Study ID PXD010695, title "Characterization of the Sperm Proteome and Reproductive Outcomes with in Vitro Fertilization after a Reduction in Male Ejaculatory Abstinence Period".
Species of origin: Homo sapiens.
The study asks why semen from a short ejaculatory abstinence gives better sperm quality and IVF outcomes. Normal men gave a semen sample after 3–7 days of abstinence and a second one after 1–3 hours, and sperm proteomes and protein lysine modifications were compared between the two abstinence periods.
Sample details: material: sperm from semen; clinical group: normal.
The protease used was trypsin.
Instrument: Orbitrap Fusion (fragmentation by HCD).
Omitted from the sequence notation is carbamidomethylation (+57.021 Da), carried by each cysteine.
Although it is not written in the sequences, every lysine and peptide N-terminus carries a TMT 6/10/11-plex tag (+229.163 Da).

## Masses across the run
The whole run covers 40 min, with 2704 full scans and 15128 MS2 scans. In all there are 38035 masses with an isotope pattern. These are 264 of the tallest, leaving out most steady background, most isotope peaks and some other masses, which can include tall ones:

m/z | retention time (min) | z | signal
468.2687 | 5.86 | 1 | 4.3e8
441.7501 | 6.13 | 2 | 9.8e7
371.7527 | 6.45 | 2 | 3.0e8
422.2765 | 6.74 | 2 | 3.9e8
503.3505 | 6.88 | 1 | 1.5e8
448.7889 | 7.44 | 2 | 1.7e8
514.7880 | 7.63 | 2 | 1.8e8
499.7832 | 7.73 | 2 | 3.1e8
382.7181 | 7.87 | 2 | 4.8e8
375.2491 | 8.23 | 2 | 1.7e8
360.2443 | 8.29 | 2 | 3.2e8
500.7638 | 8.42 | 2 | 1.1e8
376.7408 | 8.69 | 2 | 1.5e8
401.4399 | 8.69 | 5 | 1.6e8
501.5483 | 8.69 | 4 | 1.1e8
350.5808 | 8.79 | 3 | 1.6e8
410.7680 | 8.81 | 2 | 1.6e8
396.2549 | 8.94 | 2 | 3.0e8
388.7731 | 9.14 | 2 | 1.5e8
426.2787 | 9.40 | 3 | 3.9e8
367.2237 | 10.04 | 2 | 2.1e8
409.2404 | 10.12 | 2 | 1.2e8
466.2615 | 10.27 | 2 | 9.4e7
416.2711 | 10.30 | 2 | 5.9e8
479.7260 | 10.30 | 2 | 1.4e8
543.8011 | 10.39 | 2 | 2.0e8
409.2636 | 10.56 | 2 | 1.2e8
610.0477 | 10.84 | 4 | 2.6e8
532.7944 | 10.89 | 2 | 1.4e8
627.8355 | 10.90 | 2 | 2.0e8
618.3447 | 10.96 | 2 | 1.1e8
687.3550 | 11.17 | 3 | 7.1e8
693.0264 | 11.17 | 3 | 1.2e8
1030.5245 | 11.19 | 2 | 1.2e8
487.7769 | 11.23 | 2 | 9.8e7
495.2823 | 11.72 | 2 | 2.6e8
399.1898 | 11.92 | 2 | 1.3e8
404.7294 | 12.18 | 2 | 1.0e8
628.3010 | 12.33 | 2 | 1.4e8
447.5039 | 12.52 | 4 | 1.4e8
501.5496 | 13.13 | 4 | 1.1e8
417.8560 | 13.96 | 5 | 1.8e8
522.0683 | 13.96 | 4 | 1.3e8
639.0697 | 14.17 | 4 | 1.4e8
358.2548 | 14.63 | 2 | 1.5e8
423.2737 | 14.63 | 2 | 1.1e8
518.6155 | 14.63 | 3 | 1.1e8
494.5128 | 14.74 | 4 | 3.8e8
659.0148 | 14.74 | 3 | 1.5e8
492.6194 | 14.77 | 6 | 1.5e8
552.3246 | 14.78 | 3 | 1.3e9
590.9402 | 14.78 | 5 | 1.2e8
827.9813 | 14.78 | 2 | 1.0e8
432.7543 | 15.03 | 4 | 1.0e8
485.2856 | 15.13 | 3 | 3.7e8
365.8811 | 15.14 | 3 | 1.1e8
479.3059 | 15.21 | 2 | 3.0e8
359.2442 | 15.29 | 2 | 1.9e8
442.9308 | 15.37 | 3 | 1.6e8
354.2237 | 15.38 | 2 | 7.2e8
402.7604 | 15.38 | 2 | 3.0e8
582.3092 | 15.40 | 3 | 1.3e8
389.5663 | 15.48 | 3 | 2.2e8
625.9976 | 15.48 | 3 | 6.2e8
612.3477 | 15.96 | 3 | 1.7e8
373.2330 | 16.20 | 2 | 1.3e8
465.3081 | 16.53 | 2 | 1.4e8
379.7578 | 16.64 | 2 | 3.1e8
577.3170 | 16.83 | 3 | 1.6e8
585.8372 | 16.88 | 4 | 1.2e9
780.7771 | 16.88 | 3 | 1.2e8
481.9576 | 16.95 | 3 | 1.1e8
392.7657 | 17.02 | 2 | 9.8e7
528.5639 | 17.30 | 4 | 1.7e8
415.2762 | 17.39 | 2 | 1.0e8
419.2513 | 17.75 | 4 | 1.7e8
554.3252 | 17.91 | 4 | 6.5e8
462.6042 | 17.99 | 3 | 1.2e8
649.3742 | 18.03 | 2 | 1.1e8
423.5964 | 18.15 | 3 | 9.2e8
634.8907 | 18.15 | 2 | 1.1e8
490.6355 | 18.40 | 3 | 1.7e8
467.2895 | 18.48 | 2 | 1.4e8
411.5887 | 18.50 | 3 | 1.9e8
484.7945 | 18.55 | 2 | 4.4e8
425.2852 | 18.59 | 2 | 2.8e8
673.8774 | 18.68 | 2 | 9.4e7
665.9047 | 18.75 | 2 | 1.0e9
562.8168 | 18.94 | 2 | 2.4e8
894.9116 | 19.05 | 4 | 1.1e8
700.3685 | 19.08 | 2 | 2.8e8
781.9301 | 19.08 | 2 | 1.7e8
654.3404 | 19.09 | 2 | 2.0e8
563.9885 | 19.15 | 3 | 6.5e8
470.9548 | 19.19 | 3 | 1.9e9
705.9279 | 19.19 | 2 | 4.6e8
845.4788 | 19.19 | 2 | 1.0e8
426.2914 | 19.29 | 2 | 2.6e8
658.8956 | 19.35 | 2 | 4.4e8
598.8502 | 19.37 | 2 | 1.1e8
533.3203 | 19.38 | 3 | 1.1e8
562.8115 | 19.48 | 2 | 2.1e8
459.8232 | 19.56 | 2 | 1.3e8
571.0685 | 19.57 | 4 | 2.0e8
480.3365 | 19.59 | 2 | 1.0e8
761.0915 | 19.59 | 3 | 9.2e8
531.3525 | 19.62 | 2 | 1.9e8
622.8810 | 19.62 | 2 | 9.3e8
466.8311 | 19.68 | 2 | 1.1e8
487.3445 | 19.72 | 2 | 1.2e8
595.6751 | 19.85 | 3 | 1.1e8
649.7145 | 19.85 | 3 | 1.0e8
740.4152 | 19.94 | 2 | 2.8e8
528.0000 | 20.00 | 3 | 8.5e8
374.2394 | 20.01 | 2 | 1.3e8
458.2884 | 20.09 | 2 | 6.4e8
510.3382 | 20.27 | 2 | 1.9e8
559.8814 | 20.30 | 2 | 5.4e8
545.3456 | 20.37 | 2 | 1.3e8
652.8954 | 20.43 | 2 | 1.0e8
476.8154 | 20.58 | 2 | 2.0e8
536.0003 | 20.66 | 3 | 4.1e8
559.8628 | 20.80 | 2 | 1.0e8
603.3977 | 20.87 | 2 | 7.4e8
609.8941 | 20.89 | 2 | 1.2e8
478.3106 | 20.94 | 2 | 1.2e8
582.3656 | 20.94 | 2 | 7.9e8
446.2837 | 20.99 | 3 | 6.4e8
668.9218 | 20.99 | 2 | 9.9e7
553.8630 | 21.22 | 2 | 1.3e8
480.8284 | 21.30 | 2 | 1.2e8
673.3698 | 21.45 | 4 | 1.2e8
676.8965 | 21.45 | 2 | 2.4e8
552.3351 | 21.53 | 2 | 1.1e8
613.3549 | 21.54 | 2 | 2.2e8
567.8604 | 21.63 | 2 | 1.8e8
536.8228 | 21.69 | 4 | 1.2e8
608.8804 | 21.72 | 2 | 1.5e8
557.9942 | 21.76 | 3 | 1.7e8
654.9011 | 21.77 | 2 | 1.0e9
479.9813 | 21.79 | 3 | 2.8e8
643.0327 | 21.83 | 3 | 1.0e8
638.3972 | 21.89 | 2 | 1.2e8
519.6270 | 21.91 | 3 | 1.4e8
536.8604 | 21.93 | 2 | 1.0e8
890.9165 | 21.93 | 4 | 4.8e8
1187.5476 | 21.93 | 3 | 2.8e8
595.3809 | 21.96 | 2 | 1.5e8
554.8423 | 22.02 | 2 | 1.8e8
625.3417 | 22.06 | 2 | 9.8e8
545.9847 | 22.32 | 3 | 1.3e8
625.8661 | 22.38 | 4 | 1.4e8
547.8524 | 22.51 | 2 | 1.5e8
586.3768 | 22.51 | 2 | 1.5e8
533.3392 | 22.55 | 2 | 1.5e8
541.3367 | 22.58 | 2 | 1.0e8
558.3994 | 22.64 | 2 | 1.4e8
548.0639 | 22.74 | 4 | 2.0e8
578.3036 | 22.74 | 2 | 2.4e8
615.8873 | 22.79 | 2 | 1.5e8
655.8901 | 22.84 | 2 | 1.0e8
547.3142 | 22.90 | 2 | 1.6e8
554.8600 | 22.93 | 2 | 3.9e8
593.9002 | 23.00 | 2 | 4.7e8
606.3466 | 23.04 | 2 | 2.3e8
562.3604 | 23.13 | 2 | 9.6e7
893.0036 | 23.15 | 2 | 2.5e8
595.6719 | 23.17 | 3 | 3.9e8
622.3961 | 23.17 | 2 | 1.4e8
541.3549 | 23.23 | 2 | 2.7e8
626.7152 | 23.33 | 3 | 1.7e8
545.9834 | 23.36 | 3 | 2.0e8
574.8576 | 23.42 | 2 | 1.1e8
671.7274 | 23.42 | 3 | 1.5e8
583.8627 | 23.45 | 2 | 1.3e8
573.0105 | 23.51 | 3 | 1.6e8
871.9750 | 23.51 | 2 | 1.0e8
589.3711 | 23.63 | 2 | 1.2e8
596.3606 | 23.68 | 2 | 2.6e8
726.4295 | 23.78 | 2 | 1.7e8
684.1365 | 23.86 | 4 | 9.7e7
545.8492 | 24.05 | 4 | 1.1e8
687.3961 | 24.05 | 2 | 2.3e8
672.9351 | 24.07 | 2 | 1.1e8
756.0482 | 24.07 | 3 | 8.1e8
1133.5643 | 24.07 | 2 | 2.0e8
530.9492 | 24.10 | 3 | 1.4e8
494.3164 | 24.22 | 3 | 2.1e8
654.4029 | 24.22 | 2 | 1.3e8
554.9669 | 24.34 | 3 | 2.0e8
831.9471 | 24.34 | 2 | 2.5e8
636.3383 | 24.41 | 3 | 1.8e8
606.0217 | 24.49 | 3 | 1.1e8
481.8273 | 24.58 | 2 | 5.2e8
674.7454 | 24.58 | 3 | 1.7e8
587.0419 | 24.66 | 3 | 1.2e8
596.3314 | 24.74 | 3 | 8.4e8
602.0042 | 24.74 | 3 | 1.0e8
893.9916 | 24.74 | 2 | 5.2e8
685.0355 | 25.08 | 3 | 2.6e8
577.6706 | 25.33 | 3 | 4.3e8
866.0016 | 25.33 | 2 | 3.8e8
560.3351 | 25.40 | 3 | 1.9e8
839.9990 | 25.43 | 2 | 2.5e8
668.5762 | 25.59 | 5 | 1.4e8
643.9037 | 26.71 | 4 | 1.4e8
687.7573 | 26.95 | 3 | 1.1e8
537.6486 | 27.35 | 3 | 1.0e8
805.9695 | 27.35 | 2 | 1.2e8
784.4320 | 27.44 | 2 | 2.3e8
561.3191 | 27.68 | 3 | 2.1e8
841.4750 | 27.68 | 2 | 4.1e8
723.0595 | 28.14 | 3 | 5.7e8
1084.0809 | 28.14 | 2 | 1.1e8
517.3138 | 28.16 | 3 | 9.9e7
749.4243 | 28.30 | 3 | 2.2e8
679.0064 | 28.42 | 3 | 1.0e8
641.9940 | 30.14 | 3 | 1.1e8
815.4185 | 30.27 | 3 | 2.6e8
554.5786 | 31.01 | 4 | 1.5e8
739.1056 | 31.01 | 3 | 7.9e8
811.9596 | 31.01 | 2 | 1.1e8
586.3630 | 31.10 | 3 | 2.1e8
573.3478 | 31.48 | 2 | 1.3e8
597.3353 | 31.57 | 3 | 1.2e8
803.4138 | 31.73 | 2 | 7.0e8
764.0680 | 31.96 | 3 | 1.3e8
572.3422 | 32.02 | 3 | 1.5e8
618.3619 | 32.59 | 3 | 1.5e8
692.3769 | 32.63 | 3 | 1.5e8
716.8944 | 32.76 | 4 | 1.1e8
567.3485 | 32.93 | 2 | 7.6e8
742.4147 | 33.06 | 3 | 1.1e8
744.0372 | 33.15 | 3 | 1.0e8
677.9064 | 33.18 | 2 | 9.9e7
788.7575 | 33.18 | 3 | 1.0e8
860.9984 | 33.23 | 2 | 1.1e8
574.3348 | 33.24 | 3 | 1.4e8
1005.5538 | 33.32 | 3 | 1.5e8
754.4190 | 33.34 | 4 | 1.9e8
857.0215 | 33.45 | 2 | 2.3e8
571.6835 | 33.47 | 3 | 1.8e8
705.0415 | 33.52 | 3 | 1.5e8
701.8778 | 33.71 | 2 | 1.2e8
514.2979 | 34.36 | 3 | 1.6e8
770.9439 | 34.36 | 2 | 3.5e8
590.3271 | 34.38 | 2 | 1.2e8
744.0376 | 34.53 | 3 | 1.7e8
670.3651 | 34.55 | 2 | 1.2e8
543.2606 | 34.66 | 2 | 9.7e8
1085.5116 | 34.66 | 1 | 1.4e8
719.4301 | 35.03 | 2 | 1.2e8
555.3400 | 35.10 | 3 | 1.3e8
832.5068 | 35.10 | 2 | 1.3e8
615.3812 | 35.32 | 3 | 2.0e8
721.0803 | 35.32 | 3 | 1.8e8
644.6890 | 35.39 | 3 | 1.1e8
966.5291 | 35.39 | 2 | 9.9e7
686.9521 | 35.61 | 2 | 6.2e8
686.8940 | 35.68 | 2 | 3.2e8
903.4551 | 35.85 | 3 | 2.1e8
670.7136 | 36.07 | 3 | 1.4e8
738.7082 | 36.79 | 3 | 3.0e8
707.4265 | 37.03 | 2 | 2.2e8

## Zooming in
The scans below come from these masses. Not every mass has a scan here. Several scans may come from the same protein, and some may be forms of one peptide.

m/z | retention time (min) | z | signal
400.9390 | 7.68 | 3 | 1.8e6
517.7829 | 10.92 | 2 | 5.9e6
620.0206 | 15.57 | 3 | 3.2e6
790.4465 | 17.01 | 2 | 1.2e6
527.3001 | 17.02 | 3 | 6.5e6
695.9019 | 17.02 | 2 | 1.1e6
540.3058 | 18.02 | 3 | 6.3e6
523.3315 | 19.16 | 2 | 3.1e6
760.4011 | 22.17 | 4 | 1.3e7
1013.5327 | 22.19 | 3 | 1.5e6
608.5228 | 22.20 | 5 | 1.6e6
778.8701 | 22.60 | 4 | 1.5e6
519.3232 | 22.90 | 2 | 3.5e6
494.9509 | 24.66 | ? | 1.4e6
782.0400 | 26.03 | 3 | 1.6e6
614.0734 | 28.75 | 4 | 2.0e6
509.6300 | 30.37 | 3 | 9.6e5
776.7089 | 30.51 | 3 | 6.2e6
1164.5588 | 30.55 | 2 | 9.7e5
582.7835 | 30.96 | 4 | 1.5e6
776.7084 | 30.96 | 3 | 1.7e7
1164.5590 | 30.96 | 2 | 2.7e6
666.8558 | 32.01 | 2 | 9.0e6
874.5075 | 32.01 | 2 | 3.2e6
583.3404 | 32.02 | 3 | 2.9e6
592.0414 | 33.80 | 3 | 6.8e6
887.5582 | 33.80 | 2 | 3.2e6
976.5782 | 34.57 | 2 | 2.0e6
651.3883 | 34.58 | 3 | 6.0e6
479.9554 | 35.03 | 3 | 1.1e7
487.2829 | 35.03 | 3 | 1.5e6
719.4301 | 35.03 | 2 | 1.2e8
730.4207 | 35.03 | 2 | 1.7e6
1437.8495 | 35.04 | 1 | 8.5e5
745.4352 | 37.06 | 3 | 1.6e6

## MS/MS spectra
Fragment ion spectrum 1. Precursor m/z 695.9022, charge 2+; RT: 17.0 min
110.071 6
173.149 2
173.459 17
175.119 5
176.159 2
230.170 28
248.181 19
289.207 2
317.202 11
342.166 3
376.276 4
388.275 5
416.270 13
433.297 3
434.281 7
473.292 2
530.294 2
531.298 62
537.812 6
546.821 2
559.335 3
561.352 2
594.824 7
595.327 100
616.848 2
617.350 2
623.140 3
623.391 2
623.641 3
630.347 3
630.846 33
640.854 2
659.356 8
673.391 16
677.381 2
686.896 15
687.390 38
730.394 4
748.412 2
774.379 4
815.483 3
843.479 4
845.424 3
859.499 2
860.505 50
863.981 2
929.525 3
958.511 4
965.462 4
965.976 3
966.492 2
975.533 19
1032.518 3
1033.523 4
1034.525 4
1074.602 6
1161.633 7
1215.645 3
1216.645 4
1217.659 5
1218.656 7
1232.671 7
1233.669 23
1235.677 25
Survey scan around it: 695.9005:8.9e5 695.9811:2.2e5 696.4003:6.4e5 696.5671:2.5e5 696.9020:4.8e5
Annotation: no assignments
Call: no confident match

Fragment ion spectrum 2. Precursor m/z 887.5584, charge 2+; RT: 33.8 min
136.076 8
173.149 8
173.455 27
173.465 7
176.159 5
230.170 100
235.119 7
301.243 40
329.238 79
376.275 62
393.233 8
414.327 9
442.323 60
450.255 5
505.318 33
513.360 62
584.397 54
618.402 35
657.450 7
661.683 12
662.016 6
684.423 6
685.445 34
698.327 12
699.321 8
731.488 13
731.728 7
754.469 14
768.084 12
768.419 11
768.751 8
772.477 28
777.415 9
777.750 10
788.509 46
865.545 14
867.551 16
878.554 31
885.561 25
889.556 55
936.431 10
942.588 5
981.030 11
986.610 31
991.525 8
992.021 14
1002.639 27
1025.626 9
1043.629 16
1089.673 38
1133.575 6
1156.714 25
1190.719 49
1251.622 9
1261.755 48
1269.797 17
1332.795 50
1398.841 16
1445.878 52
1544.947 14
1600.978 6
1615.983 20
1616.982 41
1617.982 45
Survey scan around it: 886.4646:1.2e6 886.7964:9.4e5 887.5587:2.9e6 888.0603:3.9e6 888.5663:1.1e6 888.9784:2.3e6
Annotation:
230.170: cleaved tag
301.243: a1
329.238: b1
376.275: y1
414.327: a2
442.323: b2
505.318: y2
513.360: b3
584.397: b4
618.402: y3
657.450: a5
685.445: b5
731.488: y4
754.469: b6-H2O
772.477: b6
788.509: y5
867.551: b7-H2O
878.554: parent-H2O^2+
885.561: b7
889.556: y6
986.610: b8
1002.639: y7
1025.626: b9-H2O
1043.629: b9
1089.673: y8
1156.714: b10
1190.719: y9
1261.755: y10
1269.797: b11
1332.795: y11
1398.841: b12
1445.878: y12
Call: VLAATSLTGLLEK
Probability correct: 0.99
Could also be: n/a
Source protein: Dynein axonemal heavy chain 12 (DNAH12, Q6ZR08)

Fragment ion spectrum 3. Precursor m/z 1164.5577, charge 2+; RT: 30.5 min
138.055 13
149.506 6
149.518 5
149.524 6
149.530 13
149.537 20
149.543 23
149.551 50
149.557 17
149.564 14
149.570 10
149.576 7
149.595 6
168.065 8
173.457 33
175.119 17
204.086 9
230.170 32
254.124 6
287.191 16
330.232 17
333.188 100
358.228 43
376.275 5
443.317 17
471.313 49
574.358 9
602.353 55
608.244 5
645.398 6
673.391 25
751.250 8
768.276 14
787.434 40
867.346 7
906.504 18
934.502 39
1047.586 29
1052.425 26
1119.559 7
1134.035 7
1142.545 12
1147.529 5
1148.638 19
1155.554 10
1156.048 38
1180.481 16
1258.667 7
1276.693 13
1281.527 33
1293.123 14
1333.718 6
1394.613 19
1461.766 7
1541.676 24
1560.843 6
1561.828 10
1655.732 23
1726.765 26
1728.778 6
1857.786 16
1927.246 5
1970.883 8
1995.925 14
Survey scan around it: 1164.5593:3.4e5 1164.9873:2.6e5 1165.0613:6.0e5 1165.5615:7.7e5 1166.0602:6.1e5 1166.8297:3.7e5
Annotation:
175.119: y1
230.170: cleaved tag
287.191: b1
330.232: a2
333.188: y3
358.228: b2
443.317: a3
471.313: b3
574.358: a4
602.353: b4
608.244: y5
645.398: a5
673.391: b5
751.250: y6-NH3
768.276: y6
787.434: b6
867.346: y7
906.504: a7
934.502: b7
1047.586: b8
1052.425: y9
1148.638: b9
1155.554: parent-H2O^2+
1156.048: parent-NH3^2+
1180.481: y10
1276.693: b10
1281.527: y11
1333.718: b11
1394.613: y12
1461.766: b12
1541.676: y13
1560.843: b13
1655.732: y14
1726.765: y15
1857.786: y16
1970.883: y17
1995.925: b16
Call: GALMANFLTQGQVCCN[Deamidated]GTR
Probability correct: 0.99
Could also be: n/a
Source protein: 4-trimethylaminobutyraldehyde dehydrogenase (ALDH9A1, P49189)

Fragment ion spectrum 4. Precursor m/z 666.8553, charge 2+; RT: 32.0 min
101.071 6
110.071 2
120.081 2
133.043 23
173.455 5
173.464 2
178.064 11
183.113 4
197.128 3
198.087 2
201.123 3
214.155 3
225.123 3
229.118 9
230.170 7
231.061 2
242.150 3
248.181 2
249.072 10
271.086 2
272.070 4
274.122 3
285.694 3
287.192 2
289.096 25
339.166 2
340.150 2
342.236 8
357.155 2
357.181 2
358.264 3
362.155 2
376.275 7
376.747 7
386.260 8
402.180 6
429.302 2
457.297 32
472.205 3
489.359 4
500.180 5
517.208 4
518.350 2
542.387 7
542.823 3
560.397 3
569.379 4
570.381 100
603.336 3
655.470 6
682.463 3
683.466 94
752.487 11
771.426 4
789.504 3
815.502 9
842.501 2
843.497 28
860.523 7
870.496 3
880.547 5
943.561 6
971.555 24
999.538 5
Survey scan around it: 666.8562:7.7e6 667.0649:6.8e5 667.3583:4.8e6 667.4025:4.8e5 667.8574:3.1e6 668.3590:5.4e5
Annotation:
101.071: imm(Q)
133.043: imm(C(cam))
201.123: int(LD-CO)
214.155: int(QL-CO)
229.118: int(LD)
230.170: cleaved tag
231.061: y2-H2O
242.150: int(QL)
249.072: y2
274.122: int(LC)
287.192: b1
289.096: int(CQ)
358.264: a2
362.155: y3
386.260: b2
402.180: int(LCQ)
429.302: a3
457.297: b3
472.205: y4-H2O
517.208: int(CQLD)
542.387: a4
570.381: b4
655.470: a5
683.466: b5
815.502: a6
843.497: b6
943.561: a7
971.555: b7
Call: GVALLCQLDD
Probability correct: 0.99
Could also be: n/a
Source protein: Dynein axonemal heavy chain 12 (DNAH12, Q6ZR08)

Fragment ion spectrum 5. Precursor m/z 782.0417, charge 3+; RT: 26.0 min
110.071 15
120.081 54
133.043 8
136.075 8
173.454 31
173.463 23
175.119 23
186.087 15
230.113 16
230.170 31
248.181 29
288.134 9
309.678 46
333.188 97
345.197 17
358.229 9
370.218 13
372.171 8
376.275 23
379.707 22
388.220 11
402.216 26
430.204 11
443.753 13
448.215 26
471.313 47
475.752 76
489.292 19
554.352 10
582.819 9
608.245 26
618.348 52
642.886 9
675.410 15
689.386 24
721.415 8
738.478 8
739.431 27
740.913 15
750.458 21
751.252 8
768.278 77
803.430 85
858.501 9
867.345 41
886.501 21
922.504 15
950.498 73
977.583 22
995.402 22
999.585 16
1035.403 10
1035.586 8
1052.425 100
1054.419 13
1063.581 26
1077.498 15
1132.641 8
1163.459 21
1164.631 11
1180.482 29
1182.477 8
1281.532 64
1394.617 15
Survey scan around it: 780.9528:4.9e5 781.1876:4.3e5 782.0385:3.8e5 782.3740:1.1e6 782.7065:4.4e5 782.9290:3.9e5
Against scan 3, this peptide measures about 16.00 Da heavier. The peaks in common include that scan's y3, y5, y6, y7, y9, y10, y11 and y12. Moved by the same mass: scan 3's b4 to 618.348, b5 to 689.386, b6 to 803.430, b7 to 950.498, b8 to 1063.581.
Annotation:
120.081: imm(F)
133.043: imm(C(cam))
175.119: y1
186.087: int(AN)
230.113: int(TQ)
230.170: cleaved tag
333.188: y3
358.229: b2
430.204: y4-H2O
448.215: y4
471.313: b3
554.352: b4-CH4SO
608.245: y5
618.348: b4
689.386: b5
739.431: b6-CH4SO
751.252: y6-NH3
768.278: y6
803.430: b6
867.345: y7
886.501: b7-CH4SO
922.504: a7
950.498: b7
995.402: y8
999.585: b8-CH4SO
1035.403: y9-NH3
1035.586: a8
1052.425: y9
1063.581: b8
1163.459: y10-NH3
1164.631: b9
1180.482: y10
1281.532: y11
1394.617: y12
Call: GALM[Oxidation]ANFLTQGQVCCN[Deamidated]GTR
Probability correct: 0.99
Could also be: n/a
Source protein: 4-trimethylaminobutyraldehyde dehydrogenase (ALDH9A1, P49189)

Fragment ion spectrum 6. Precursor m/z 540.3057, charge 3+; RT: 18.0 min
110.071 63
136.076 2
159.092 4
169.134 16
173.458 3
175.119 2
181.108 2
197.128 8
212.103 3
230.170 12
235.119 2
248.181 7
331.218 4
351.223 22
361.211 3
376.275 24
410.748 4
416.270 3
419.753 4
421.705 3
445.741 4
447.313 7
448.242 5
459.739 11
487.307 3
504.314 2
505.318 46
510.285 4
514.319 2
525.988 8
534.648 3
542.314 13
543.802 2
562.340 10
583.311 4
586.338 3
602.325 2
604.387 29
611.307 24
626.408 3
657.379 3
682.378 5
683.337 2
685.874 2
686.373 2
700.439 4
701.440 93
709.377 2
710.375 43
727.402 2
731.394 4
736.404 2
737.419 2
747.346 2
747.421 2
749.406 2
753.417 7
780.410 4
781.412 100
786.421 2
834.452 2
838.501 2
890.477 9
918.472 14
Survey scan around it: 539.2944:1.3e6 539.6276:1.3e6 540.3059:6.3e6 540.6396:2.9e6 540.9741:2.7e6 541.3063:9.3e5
Annotation:
110.071: imm(H)
136.076: imm(Y)
169.134: int(PV-CO)
197.128: int(PV)
230.170: cleaved tag
235.119: int(HP)
351.223: y4^2+
361.211: b1
376.275: y1
410.748: y5-H2O^2+
419.753: y5^2+
448.242: b2
459.739: b6^2+
487.307: y2-H2O
505.318: y2
583.311: a3
586.338: y8^2+
604.387: y3
611.307: b3
682.378: a4
701.440: y4
710.375: b4
753.417: a5
781.412: b5
838.501: y5
890.477: a6
918.472: b6
Call: MSYVAHPVEK
Probability correct: 0.99
Could also be: n/a
Source protein: Stabilizer of axonemal microtubules 1 (SAXO1, Q8IYX7)

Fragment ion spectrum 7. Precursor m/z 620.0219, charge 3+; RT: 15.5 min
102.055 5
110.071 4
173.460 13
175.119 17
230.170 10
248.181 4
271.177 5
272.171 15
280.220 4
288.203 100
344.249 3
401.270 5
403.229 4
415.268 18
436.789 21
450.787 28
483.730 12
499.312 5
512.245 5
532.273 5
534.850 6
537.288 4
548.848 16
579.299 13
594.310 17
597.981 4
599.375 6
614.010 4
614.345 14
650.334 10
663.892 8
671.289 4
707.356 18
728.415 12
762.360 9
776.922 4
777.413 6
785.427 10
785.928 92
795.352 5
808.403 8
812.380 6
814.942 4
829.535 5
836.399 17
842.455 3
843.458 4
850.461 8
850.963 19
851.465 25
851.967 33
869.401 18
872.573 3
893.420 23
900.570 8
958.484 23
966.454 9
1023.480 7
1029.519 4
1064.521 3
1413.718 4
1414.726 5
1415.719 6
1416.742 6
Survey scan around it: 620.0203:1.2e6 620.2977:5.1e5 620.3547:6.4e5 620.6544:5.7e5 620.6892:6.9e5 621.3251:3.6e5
Annotation:
102.055: imm(E)
175.119: y1
230.170: cleaved tag
271.177: y2-NH3
288.203: y2
403.229: y3
415.268: b3^2+
450.787: b4^2+
499.312: b5^2+
532.273: y4
548.848: b6^2+
599.375: b7^2+
614.010: parent-H2O^3+
614.345: parent-NH3^3+
663.892: b8^2+
671.289: int(PVTEED)
728.415: b9^2+
762.360: y6
776.922: b10-H2O^2+
777.413: b10-NH3^2+
785.928: b10^2+
829.535: b3
872.573: a4
900.570: b4
958.484: y8
1029.519: y9
Call: KQNAPVTEEDLR
Probability correct: 0.99
Could also be: n/a
Source protein: Dynein axonemal heavy chain 12 (DNAH12, Q6ZR08)

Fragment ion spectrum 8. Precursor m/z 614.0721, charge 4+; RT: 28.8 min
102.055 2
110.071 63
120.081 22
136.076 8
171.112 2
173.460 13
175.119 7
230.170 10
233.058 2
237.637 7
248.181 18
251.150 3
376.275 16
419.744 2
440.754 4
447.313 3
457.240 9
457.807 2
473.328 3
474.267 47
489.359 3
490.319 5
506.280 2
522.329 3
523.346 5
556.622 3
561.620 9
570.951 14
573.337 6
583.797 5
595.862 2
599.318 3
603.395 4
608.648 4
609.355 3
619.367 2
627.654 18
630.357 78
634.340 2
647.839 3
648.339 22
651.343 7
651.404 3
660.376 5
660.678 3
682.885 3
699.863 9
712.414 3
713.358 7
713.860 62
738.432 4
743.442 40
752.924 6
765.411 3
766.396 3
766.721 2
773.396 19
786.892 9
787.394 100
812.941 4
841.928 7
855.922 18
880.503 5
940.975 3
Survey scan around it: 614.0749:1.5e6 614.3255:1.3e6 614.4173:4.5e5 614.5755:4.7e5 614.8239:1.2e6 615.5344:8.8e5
Annotation: no assignments
Call: not identified

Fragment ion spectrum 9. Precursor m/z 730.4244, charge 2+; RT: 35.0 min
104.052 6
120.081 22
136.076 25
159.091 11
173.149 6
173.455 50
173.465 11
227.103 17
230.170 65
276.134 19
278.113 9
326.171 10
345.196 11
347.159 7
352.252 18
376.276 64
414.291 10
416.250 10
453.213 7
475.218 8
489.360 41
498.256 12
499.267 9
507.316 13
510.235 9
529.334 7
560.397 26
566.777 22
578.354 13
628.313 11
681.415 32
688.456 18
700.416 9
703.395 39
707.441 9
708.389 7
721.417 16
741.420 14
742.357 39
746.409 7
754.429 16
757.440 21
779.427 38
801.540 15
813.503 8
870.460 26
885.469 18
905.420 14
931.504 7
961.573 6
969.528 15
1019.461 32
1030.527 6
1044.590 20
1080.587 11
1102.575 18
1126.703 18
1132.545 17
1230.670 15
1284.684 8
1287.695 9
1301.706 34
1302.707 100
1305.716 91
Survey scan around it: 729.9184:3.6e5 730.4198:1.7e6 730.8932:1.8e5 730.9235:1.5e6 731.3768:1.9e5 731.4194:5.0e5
Annotation:
120.081: imm(F)
159.091: imm(W)
230.170: cleaved tag
376.276: y1
416.250: b1
529.334: b2
681.415: y4
721.417: parent-H2O^2+
779.427: b4
931.504: y6
1044.590: y7
Call: WLLDFASK, carrying a sodium ion in place of a proton (+21.982 Da) at an undetermined site
Probability correct: 0.90
Could also be: n/a
Source protein: Long-chain-fatty-acid--CoA ligase 1 (ACSL1, P33121)

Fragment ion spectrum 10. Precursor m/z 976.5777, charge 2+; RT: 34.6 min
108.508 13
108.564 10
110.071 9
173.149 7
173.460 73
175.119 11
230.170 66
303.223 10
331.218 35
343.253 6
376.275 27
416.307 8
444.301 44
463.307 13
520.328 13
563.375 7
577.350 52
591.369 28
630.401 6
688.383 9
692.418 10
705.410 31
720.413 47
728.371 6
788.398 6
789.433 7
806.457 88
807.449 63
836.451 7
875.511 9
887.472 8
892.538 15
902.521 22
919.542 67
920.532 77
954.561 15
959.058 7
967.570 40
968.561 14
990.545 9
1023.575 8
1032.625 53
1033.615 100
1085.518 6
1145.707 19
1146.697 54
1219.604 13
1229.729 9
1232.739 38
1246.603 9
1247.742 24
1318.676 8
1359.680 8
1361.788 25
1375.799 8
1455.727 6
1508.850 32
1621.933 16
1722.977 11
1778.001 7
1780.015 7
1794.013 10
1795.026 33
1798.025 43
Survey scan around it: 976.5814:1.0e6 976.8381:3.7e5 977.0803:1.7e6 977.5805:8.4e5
Annotation:
230.170: cleaved tag
303.223: a1
331.218: b1
376.275: y1
416.307: a2
444.301: b2
463.307: y2
520.328: y3
563.375: a3
577.350: y4
591.369: b3
688.383: y5-NH3
692.418: a4
705.410: y5
720.413: b4
789.433: b5-H2O
806.457: y6
807.449: b5
892.538: a6
902.521: b6-H2O
919.542: y7
920.532: b6
967.570: parent-H2O^2+
1032.625: y8
1033.615: b7
1145.707: y9
1146.697: b8
1229.729: b9-H2O
1232.739: y10
1247.742: b9
1361.788: y11
1375.799: b10
1508.850: y12
1621.933: y13
Call: TLFESLLLTQGGSK
Probability correct: 0.99
Could also be: n/a
Source protein: Dynein axonemal heavy chain 12 (DNAH12, Q6ZR08)

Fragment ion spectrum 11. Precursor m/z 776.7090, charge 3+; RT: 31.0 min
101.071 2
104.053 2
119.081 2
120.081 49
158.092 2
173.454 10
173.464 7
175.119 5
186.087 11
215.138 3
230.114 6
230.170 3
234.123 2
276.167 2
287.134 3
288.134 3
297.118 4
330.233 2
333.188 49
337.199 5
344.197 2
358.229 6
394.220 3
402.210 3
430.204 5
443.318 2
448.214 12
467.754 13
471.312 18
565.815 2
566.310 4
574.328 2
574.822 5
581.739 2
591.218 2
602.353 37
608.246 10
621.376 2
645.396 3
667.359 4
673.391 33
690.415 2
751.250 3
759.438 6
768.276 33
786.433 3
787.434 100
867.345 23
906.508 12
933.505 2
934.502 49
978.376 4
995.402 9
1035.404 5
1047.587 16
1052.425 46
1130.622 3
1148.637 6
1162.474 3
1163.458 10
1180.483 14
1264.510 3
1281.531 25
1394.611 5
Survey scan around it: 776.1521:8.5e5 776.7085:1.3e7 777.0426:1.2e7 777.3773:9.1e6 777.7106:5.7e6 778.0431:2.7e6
Same neutral mass as scan 3, at another charge and at about the same time. The peaks in common include scan 3's y3, y5, y6, y7, y9, y10, y11 and y12.
Annotation:
101.071: imm(Q)
104.053: imm(M)
120.081: imm(F)
158.092: y1-NH3
175.119: y1
186.087: int(AN)
215.138: int(LT)
230.114: int(TQ)
230.170: cleaved tag
276.167: y2
287.134: int(TQG)
330.233: a2
333.188: y3
358.229: b2
430.204: y4-H2O
443.318: a3
448.214: y4
471.312: b3
581.739: y10-H2O^2+
591.218: y5-NH3
602.353: b4
608.246: y5
645.396: a5
673.391: b5
751.250: y6-NH3
759.438: a6
768.276: y6
787.434: b6
867.345: y7
906.508: a7
934.502: b7
978.376: y8-NH3
995.402: y8
1035.404: y9-NH3
1047.587: b8
1052.425: y9
1130.622: b9-H2O
1148.637: b9
1162.474: y10-H2O
1163.458: y10-NH3
1180.483: y10
1264.510: y11-NH3
1281.531: y11
1394.611: y12
Call: GALMANFLTQGQVCCN[Deamidated]GTR
Probability correct: 0.99
Could also be: n/a
Source protein: 4-trimethylaminobutyraldehyde dehydrogenase (ALDH9A1, P49189)

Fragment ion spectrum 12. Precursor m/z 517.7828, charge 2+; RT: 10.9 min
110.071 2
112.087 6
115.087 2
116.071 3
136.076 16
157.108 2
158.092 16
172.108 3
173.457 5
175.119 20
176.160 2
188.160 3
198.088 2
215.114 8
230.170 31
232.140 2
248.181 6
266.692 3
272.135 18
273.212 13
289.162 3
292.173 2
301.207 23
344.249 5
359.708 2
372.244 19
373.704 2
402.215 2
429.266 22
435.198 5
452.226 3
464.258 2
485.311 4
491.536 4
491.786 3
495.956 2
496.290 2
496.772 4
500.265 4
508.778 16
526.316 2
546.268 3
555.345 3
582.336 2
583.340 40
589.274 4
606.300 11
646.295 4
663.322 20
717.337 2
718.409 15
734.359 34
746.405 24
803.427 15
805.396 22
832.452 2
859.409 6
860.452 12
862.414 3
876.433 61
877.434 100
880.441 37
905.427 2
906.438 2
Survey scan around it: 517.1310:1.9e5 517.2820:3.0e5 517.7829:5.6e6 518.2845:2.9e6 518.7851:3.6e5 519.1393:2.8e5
Annotation:
112.087: imm(R-NH3)
136.076: imm(Y)
157.108: y1-H2O
158.092: y1-NH3
175.119: y1
215.114: y2-NH3
230.170: cleaved tag
232.140: y2
272.135: y3-NH3
273.212: a1
289.162: y3
301.207: b1
344.249: a2
372.244: b2
429.266: b3
435.198: y4-NH3
452.226: y4
508.778: parent-H2O^2+
526.316: b4
555.345: a5
583.340: b5
589.274: y6-NH3
606.300: y6
646.295: y7-NH3
663.322: y7
717.337: y8-NH3
718.409: a6
734.359: y8
746.405: b6
803.427: b7
832.452: a8
860.452: b8
Call: AAGPGYGGR
Probability correct: 0.99
Could also be: n/a
Source protein: Lipoma-preferred partner (LPP, Q93052)

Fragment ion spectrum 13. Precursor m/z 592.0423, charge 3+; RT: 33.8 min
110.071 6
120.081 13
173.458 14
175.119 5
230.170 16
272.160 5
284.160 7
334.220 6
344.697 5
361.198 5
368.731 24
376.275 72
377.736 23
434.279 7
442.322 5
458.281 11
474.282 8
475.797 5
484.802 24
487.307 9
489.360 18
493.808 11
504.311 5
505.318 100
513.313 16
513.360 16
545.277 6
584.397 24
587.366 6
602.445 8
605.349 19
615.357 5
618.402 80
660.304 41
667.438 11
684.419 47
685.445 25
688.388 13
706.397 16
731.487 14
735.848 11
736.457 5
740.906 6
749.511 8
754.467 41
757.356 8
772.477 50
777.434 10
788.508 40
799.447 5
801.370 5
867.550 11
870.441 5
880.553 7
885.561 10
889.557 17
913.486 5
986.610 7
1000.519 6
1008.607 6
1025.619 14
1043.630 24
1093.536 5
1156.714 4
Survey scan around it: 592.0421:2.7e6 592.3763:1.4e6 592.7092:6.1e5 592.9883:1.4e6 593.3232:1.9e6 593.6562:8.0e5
Same neutral mass as scan 2, in a different charge state and at about the same time. Shared peaks include scan 2's b9, b10, y1, y2, y3, y4, y5 and y6.
Annotation:
230.170: cleaved tag
272.160: int(LTG)
376.275: y1
442.322: b2
487.307: y2-H2O
505.318: y2
513.360: b3
584.397: b4
618.402: y3
667.438: b5-H2O
685.445: b5
731.487: y4
754.467: b6-H2O
772.477: b6
788.508: y5
867.550: b7-H2O
885.561: b7
889.557: y6
986.610: b8
1025.619: b9-H2O
1043.630: b9
1156.714: b10
Call: VLAATSLTGLLEK
Probability correct: 0.99
Could also be: n/a
Source protein: Dynein axonemal heavy chain 12 (DNAH12, Q6ZR08)

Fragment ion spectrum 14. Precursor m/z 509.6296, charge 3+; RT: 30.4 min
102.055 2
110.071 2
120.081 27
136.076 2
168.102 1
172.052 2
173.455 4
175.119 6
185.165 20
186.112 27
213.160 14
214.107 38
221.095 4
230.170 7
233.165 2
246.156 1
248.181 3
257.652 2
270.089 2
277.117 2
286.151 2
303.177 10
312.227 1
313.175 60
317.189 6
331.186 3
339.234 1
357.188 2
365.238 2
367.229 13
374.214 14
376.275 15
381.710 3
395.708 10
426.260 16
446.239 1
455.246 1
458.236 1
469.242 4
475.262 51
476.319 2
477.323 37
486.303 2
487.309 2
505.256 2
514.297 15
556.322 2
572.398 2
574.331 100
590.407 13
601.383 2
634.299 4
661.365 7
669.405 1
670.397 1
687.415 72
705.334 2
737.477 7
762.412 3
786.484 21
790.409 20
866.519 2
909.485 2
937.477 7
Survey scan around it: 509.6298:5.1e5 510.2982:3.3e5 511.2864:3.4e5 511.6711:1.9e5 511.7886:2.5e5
Annotation:
102.055: imm(E)
110.071: imm(H)
120.081: imm(F)
230.170: cleaved tag
257.652: b2^2+
331.186: b3^2+
339.234: a1
367.229: b1
376.275: y1
395.708: b4^2+
469.242: b5^2+
477.323: y2
486.303: a2
514.297: b2
572.398: y3-H2O
590.407: y3
661.365: b3
737.477: y4
762.412: a4
790.409: b4
866.519: y5
909.485: a5
937.477: b5
Call: HFFEFLTK
Probability correct: 0.99
Could also be: n/a
Source protein: D-dopachrome decarboxylase (DDT, P30046) (or a close relative)

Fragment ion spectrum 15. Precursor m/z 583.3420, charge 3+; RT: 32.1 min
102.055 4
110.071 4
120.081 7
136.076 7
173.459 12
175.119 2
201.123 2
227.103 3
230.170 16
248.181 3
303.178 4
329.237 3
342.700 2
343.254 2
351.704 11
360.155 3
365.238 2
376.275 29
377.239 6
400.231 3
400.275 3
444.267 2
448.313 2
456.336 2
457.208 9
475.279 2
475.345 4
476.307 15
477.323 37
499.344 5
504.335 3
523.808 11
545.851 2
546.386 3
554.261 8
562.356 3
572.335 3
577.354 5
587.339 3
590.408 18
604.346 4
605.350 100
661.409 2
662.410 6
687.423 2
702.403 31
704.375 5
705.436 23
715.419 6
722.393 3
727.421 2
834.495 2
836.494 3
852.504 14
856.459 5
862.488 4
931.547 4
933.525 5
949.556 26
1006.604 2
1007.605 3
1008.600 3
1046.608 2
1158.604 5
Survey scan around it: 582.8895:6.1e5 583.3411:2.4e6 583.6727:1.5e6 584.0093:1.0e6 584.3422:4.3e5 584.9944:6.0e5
Annotation:
102.055: imm(E)
120.081: imm(F)
227.103: int(EP)
230.170: cleaved tag
360.155: int(PFD)
376.275: y1
377.239: b1
448.313: a2
457.208: int(PPFD)
475.279: y6^2+
476.307: b2
477.323: y2
523.808: y7^2+
554.261: int(PPPFD)
572.335: y8^2+
577.354: a3
587.339: b3-H2O
590.408: y3
605.350: b3
687.423: y4-H2O
702.403: b4
705.436: y4
834.495: y5-H2O
852.504: y5
931.547: y6-H2O
949.556: y6
1046.608: y7
1158.604: b8
Call: FVEPPPFDLTK
Probability correct: 0.99
Could also be: n/a
Source protein: Dynein axonemal heavy chain 12 (DNAH12, Q6ZR08)

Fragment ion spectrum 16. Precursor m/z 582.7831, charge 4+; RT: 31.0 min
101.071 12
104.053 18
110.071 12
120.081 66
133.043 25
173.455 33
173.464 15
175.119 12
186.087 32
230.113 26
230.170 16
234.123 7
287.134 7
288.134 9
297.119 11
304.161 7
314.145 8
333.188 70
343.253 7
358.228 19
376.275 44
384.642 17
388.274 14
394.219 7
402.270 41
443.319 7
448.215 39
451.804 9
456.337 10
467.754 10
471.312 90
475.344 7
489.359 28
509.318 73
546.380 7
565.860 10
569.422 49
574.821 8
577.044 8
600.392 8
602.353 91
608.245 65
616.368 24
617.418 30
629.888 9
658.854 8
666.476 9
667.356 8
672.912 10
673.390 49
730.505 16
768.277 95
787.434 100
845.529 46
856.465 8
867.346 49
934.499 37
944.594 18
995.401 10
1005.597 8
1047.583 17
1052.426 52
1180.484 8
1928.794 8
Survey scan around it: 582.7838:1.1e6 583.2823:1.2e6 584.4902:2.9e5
Same neutral mass as scan 11, in a different charge state and at about the same time. Shared peaks include that scan's y3, y4, y5, y6, y7, y8, y9 and y10.
Annotation:
101.071: imm(Q)
104.053: imm(M)
120.081: imm(F)
133.043: imm(C(cam))
175.119: y1
186.087: int(AN)
230.113: int(TQ)
230.170: cleaved tag
287.134: int(TQG)
314.145: int(QGQ)
333.188: y3
358.228: b2
384.642: y6^2+
443.319: a3
448.215: y4
471.312: b3
602.353: b4
608.245: y5
673.390: b5
768.277: y6
787.434: b6
867.346: y7
934.499: b7
995.401: y8
1047.583: b8
1052.426: y9
1180.484: y10
Call: GALMANFLTQGQVCCN[Deamidated]GTR
Probability correct: 0.99
Could also be: n/a
Source protein: 4-trimethylaminobutyraldehyde dehydrogenase (ALDH9A1, P49189)

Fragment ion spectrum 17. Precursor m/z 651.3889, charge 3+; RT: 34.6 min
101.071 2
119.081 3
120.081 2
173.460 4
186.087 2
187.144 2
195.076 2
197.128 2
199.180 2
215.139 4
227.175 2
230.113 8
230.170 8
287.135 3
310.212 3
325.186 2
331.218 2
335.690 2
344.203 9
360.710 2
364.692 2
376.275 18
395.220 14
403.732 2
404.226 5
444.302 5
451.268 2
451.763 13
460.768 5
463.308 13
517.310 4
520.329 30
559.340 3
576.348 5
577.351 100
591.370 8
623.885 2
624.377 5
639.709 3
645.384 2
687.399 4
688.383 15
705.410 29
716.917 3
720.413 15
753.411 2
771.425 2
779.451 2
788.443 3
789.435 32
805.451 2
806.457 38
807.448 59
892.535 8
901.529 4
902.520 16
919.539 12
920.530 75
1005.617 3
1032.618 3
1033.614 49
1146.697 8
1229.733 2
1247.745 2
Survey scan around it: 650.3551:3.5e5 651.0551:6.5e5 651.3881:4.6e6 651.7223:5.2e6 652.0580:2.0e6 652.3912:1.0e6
The same neutral mass as scan 10, in a different charge state and at about the same time. Shared peaks include scan 10's y1, y2, y3, y4, y5, y6, y7 and y8.
Annotation:
101.071: imm(Q)
120.081: imm(F)
186.087: int(QG)
187.144: int(LT-CO)
197.128: int(LT-H2O)
199.180: int(LL-CO)
215.139: int(LT)
227.175: int(LL)
230.113: int(TQ)
230.170: cleaved tag
287.135: int(TQG)
331.218: b1
344.203: y5-H2O^2+
376.275: y1
395.220: y6-NH3^2+
403.732: y6^2+
444.302: b2
451.268: y7-H2O^2+
451.763: y7-NH3^2+
463.308: y2
520.329: y3
559.340: y4-H2O
577.351: y4
591.370: b3
645.384: parent-H2O^3+
687.399: y5-H2O
688.383: y5-NH3
705.410: y5
720.413: b4
779.451: a5
788.443: y6-H2O
789.435: b5-H2O
806.457: y6
807.448: b5
892.535: a6
901.529: y7-H2O
902.520: b6-H2O
919.539: y7
920.530: b6
1005.617: a7
1032.618: y8
1033.614: b7
1146.697: b8
1229.733: b9-H2O
1247.745: b9
Call: TLFESLLLTQGGSK
Probability correct: 0.99
Could also be: n/a
Source protein: Dynein axonemal heavy chain 12 (DNAH12, Q6ZR08)

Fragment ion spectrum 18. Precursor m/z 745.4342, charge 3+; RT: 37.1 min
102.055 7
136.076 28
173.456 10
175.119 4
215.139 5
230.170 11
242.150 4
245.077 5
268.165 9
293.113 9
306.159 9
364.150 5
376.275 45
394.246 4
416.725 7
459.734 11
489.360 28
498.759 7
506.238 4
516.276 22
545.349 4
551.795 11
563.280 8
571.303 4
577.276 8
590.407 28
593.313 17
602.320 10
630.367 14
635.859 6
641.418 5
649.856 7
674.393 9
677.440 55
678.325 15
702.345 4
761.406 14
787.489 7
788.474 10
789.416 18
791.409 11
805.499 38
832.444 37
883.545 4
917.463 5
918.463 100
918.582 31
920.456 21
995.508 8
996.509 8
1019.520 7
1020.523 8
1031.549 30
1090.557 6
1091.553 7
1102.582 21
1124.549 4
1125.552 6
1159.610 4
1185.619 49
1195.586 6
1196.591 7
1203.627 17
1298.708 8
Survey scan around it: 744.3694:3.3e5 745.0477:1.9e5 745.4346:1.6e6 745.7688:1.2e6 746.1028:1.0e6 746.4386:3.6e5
Annotation:
102.055: imm(E)
215.139: int(LT)
230.170: cleaved tag
242.150: int(LQ)
245.077: int(ED)
376.275: y1
394.246: y5-H2O^2+
489.360: y2
545.349: b3
590.407: y3
674.393: b4
677.440: y4
787.489: y5-H2O
788.474: y5-NH3
789.416: b5
805.499: y5
918.463: b6
918.582: y6
1031.549: b7
1102.582: b8
1185.619: b9-H2O
1203.627: b9
1298.708: b10-H2O
Call: TLTEDEIATILQSTLK
Probability correct: 0.99
Could also be: n/a
Source protein: Serine/threonine-protein kinase 4 (STK4, Q13043)
Probable co-eluting peptide: IASEMAYEAVELTAAEM[Oxidation]R/3 at m/z 744.04, with y1 175.119, b4 630.367, b5 761.406, b6 832.444, b7 995.508, b8 1124.549, b9 1195.586

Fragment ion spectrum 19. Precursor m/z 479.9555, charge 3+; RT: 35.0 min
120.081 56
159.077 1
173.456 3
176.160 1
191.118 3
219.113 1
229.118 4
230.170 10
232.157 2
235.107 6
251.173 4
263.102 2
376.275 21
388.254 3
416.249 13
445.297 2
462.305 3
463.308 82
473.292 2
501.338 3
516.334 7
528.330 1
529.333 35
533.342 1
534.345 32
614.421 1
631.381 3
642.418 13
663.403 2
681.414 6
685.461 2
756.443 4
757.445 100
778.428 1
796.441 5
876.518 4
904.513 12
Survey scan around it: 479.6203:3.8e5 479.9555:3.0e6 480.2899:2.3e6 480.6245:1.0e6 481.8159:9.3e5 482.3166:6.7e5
Compared with scan 9, the neutral mass is about 21.99 Da lighter. The peaks in common include scan 9's b1, b2, y1 and y4. Shifted by that mass: that scan's b4 to 757.445.
Annotation:
120.081: imm(F)
159.077: int(AS)
191.118: int(FA-CO)
219.113: int(FA)
229.118: int(LD)
230.170: cleaved tag
232.157: y2^2+
235.107: int(DF-CO)
263.102: int(DF)
376.275: y1
388.254: a1
416.249: b1
445.297: y2-H2O
463.308: y2
501.338: a2
516.334: y3-H2O
529.333: b2
534.345: y3
614.421: a3
642.418: b3
663.403: y4-H2O
681.414: y4
757.445: b4
778.428: y5-H2O
796.441: y5
876.518: a5
904.513: b5
Call: WLLDFASK
Probability correct: 0.99
Could also be: n/a
Source protein: Long-chain-fatty-acid--CoA ligase 1 (ACSL1, P33121)

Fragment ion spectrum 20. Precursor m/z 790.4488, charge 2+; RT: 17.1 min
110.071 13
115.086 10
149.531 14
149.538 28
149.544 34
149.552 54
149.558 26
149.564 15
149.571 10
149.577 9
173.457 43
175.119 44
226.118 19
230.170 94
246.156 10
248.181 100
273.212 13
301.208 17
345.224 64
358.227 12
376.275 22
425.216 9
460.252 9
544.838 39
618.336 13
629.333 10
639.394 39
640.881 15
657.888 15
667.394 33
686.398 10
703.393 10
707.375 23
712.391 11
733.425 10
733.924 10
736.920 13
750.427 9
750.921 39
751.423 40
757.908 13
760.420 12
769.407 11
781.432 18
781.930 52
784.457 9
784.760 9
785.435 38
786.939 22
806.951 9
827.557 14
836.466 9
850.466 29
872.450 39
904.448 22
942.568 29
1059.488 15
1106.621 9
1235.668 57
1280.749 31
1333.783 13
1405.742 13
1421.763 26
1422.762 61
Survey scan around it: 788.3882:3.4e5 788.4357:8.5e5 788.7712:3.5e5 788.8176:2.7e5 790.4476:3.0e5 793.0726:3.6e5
Annotation:
175.119: y1
230.170: cleaved tag
345.224: y3
358.227: b1
460.252: y4
618.336: b6^2+
703.393: b8^2+
781.432: parent-H2O^2+
781.930: parent-NH3^2+
1235.668: b6
Call: QFKEEDGLR
Probability correct: 0.90
Could also be: n/a
Source protein: Vesicle-associated membrane protein-associated protein B/C (VAPB, O95292)

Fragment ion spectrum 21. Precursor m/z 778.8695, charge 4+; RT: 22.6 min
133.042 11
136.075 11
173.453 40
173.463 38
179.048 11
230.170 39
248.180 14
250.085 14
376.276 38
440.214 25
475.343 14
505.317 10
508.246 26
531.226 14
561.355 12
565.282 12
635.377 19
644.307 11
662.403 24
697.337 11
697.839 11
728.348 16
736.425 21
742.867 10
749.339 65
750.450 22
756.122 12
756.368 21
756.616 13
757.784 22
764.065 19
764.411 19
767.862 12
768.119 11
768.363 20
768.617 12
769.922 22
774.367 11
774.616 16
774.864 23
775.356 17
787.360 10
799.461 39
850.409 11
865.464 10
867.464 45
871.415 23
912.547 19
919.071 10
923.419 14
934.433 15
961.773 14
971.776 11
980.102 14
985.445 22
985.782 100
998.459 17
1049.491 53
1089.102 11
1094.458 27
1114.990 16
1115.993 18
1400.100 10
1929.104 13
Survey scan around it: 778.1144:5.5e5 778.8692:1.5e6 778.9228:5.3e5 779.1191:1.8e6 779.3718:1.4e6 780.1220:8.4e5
Annotation:
133.042: imm(C(cam))
136.075: imm(Y)
230.170: cleaved tag
376.276: y1
475.343: y2
508.246: b6^2+
565.282: b3
635.377: y3
728.348: b4
736.425: y4
742.867: b10^2+
749.339: b16^3+
774.367: parent-H2O^4+
774.616: parent-NH3^4+
774.864: parent-NH3^4+ 13C
850.409: b12^2+
867.464: y5
871.415: y12^2+
923.419: y20^3+
998.459: b6-NH3
1049.491: y15^2+
1114.990: b16-NH3^2+
Call: DGYYMRPCVLTNCRDDMTCVK
Probability correct: 0.99
Could also be: n/a
Source protein: 4-trimethylaminobutyraldehyde dehydrogenase (ALDH9A1, P49189)

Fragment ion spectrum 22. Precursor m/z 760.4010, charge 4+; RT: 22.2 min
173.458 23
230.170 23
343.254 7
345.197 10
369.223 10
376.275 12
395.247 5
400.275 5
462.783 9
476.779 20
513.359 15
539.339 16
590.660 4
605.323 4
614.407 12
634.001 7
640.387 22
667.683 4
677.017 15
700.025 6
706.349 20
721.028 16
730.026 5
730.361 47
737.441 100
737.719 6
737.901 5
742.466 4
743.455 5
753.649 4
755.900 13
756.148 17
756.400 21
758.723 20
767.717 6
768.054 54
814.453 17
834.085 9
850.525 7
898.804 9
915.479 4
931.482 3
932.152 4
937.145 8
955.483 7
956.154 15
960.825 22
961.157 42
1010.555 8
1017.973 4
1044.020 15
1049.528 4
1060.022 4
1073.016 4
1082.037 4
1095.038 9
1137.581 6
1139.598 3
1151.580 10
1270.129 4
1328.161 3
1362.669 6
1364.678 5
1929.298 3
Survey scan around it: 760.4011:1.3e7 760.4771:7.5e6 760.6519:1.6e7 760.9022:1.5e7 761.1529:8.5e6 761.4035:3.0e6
Annotation:
230.170: cleaved tag
345.197: b1
369.223: y4^2+
376.275: y1
395.247: b3^2+
476.779: b4^2+
539.339: y2
605.323: b6^2+
634.001: b10^3+
640.387: y3
677.017: b11^3+
706.349: b8^2+
730.361: b12^3+
737.441: y4
755.900: parent-H2O^4+
756.148: parent-NH3^4+
756.400: parent-NH3^4+ 13C
768.054: b13^3+
814.453: y9^2+
834.085: b15^3+
850.525: y5
898.804: y16^3+
915.479: y11^2+
1010.555: y6
1044.020: y13^2+
1095.038: b12^2+
1139.598: y7
1151.580: b13^2+
Call: DSKYPCSDKMECLPTYK
Probability correct: 0.99
Could also be: n/a
Source protein: Stabilizer of axonemal microtubules 1 (SAXO1, Q8IYX7)

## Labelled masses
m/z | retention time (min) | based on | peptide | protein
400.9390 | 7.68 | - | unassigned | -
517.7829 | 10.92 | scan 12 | AAGPGYGGR | LPP
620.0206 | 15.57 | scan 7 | KQNAPVTEEDLR | DNAH12
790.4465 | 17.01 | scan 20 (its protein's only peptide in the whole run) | QFKEEDGLR | VAPB (rests on one peptide)
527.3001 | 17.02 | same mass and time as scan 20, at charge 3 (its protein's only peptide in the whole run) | QFKEEDGLR | VAPB (rests on one peptide)
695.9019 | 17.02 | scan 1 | unassigned | -
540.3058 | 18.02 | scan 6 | MSYVAHPVEK | SAXO1
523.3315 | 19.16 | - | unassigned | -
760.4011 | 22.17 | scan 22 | DSKYPCSDKMECLPTYK | SAXO1
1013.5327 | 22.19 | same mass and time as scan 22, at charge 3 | DSKYPCSDKMECLPTYK | SAXO1
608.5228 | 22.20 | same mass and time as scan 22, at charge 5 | DSKYPCSDKMECLPTYK | SAXO1
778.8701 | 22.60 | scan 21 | DGYYMRPCVLTNCRDDMTCVK | ALDH9A1
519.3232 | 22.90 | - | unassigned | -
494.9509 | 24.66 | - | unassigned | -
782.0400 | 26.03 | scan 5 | GALM[Oxidation]ANFLTQGQVCCN[Deamidated]GTR | ALDH9A1
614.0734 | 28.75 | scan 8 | unassigned | -
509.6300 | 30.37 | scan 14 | HFFEFLTK | DDT (or a close relative)
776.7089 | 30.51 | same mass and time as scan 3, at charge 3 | GALMANFLTQGQVCCN[Deamidated]GTR | ALDH9A1
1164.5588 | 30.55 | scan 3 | GALMANFLTQGQVCCN[Deamidated]GTR | ALDH9A1
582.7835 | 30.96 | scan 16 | GALMANFLTQGQVCCN[Deamidated]GTR | ALDH9A1
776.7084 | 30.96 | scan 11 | GALMANFLTQGQVCCN[Deamidated]GTR | ALDH9A1
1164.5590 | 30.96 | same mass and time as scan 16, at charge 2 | GALMANFLTQGQVCCN[Deamidated]GTR | ALDH9A1
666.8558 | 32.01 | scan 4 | GVALLCQLDD | DNAH12
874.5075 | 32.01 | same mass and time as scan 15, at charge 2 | FVEPPPFDLTK | DNAH12
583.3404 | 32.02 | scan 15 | FVEPPPFDLTK | DNAH12
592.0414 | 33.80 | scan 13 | VLAATSLTGLLEK | DNAH12
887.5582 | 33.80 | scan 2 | VLAATSLTGLLEK | DNAH12
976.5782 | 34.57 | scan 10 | TLFESLLLTQGGSK | DNAH12
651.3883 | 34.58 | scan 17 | TLFESLLLTQGGSK | DNAH12
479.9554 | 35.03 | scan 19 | WLLDFASK | ACSL1
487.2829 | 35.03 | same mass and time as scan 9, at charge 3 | WLLDFASK plus a sodium ion in place of a proton (+21.982 Da), site not determined | ACSL1
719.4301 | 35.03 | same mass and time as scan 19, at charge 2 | WLLDFASK | ACSL1
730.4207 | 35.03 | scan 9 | WLLDFASK + a sodium ion in place of a proton (+21.982 Da) (site open) | ACSL1
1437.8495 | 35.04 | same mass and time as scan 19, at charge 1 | WLLDFASK | ACSL1
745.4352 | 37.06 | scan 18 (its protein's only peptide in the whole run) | TLTEDEIATILQSTLK | STK4 (rests on one peptide)

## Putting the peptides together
- Scans 2, 4, 7, 10, 13, 15 and 17: 5 peptides of Dynein axonemal heavy chain 12 (DNAH12, Q6ZR08). These scans cover residues 955-967, 2169-2180, 2475-2485, 2792-2805 and 3083-3092 of its 3092 residues.
- Scans 3, 5, 11, 16 and 21: 2 peptides of 4-trimethylaminobutyraldehyde dehydrogenase (ALDH9A1, P49189). These scans cover residues 275-293 and 369-389 of its 494 residues.
- Scans 6 and 22: 2 peptides of Stabilizer of axonemal microtubules 1 (SAXO1, Q8IYX7). These scans cover residues 124-140 and 209-218 of its 474 residues.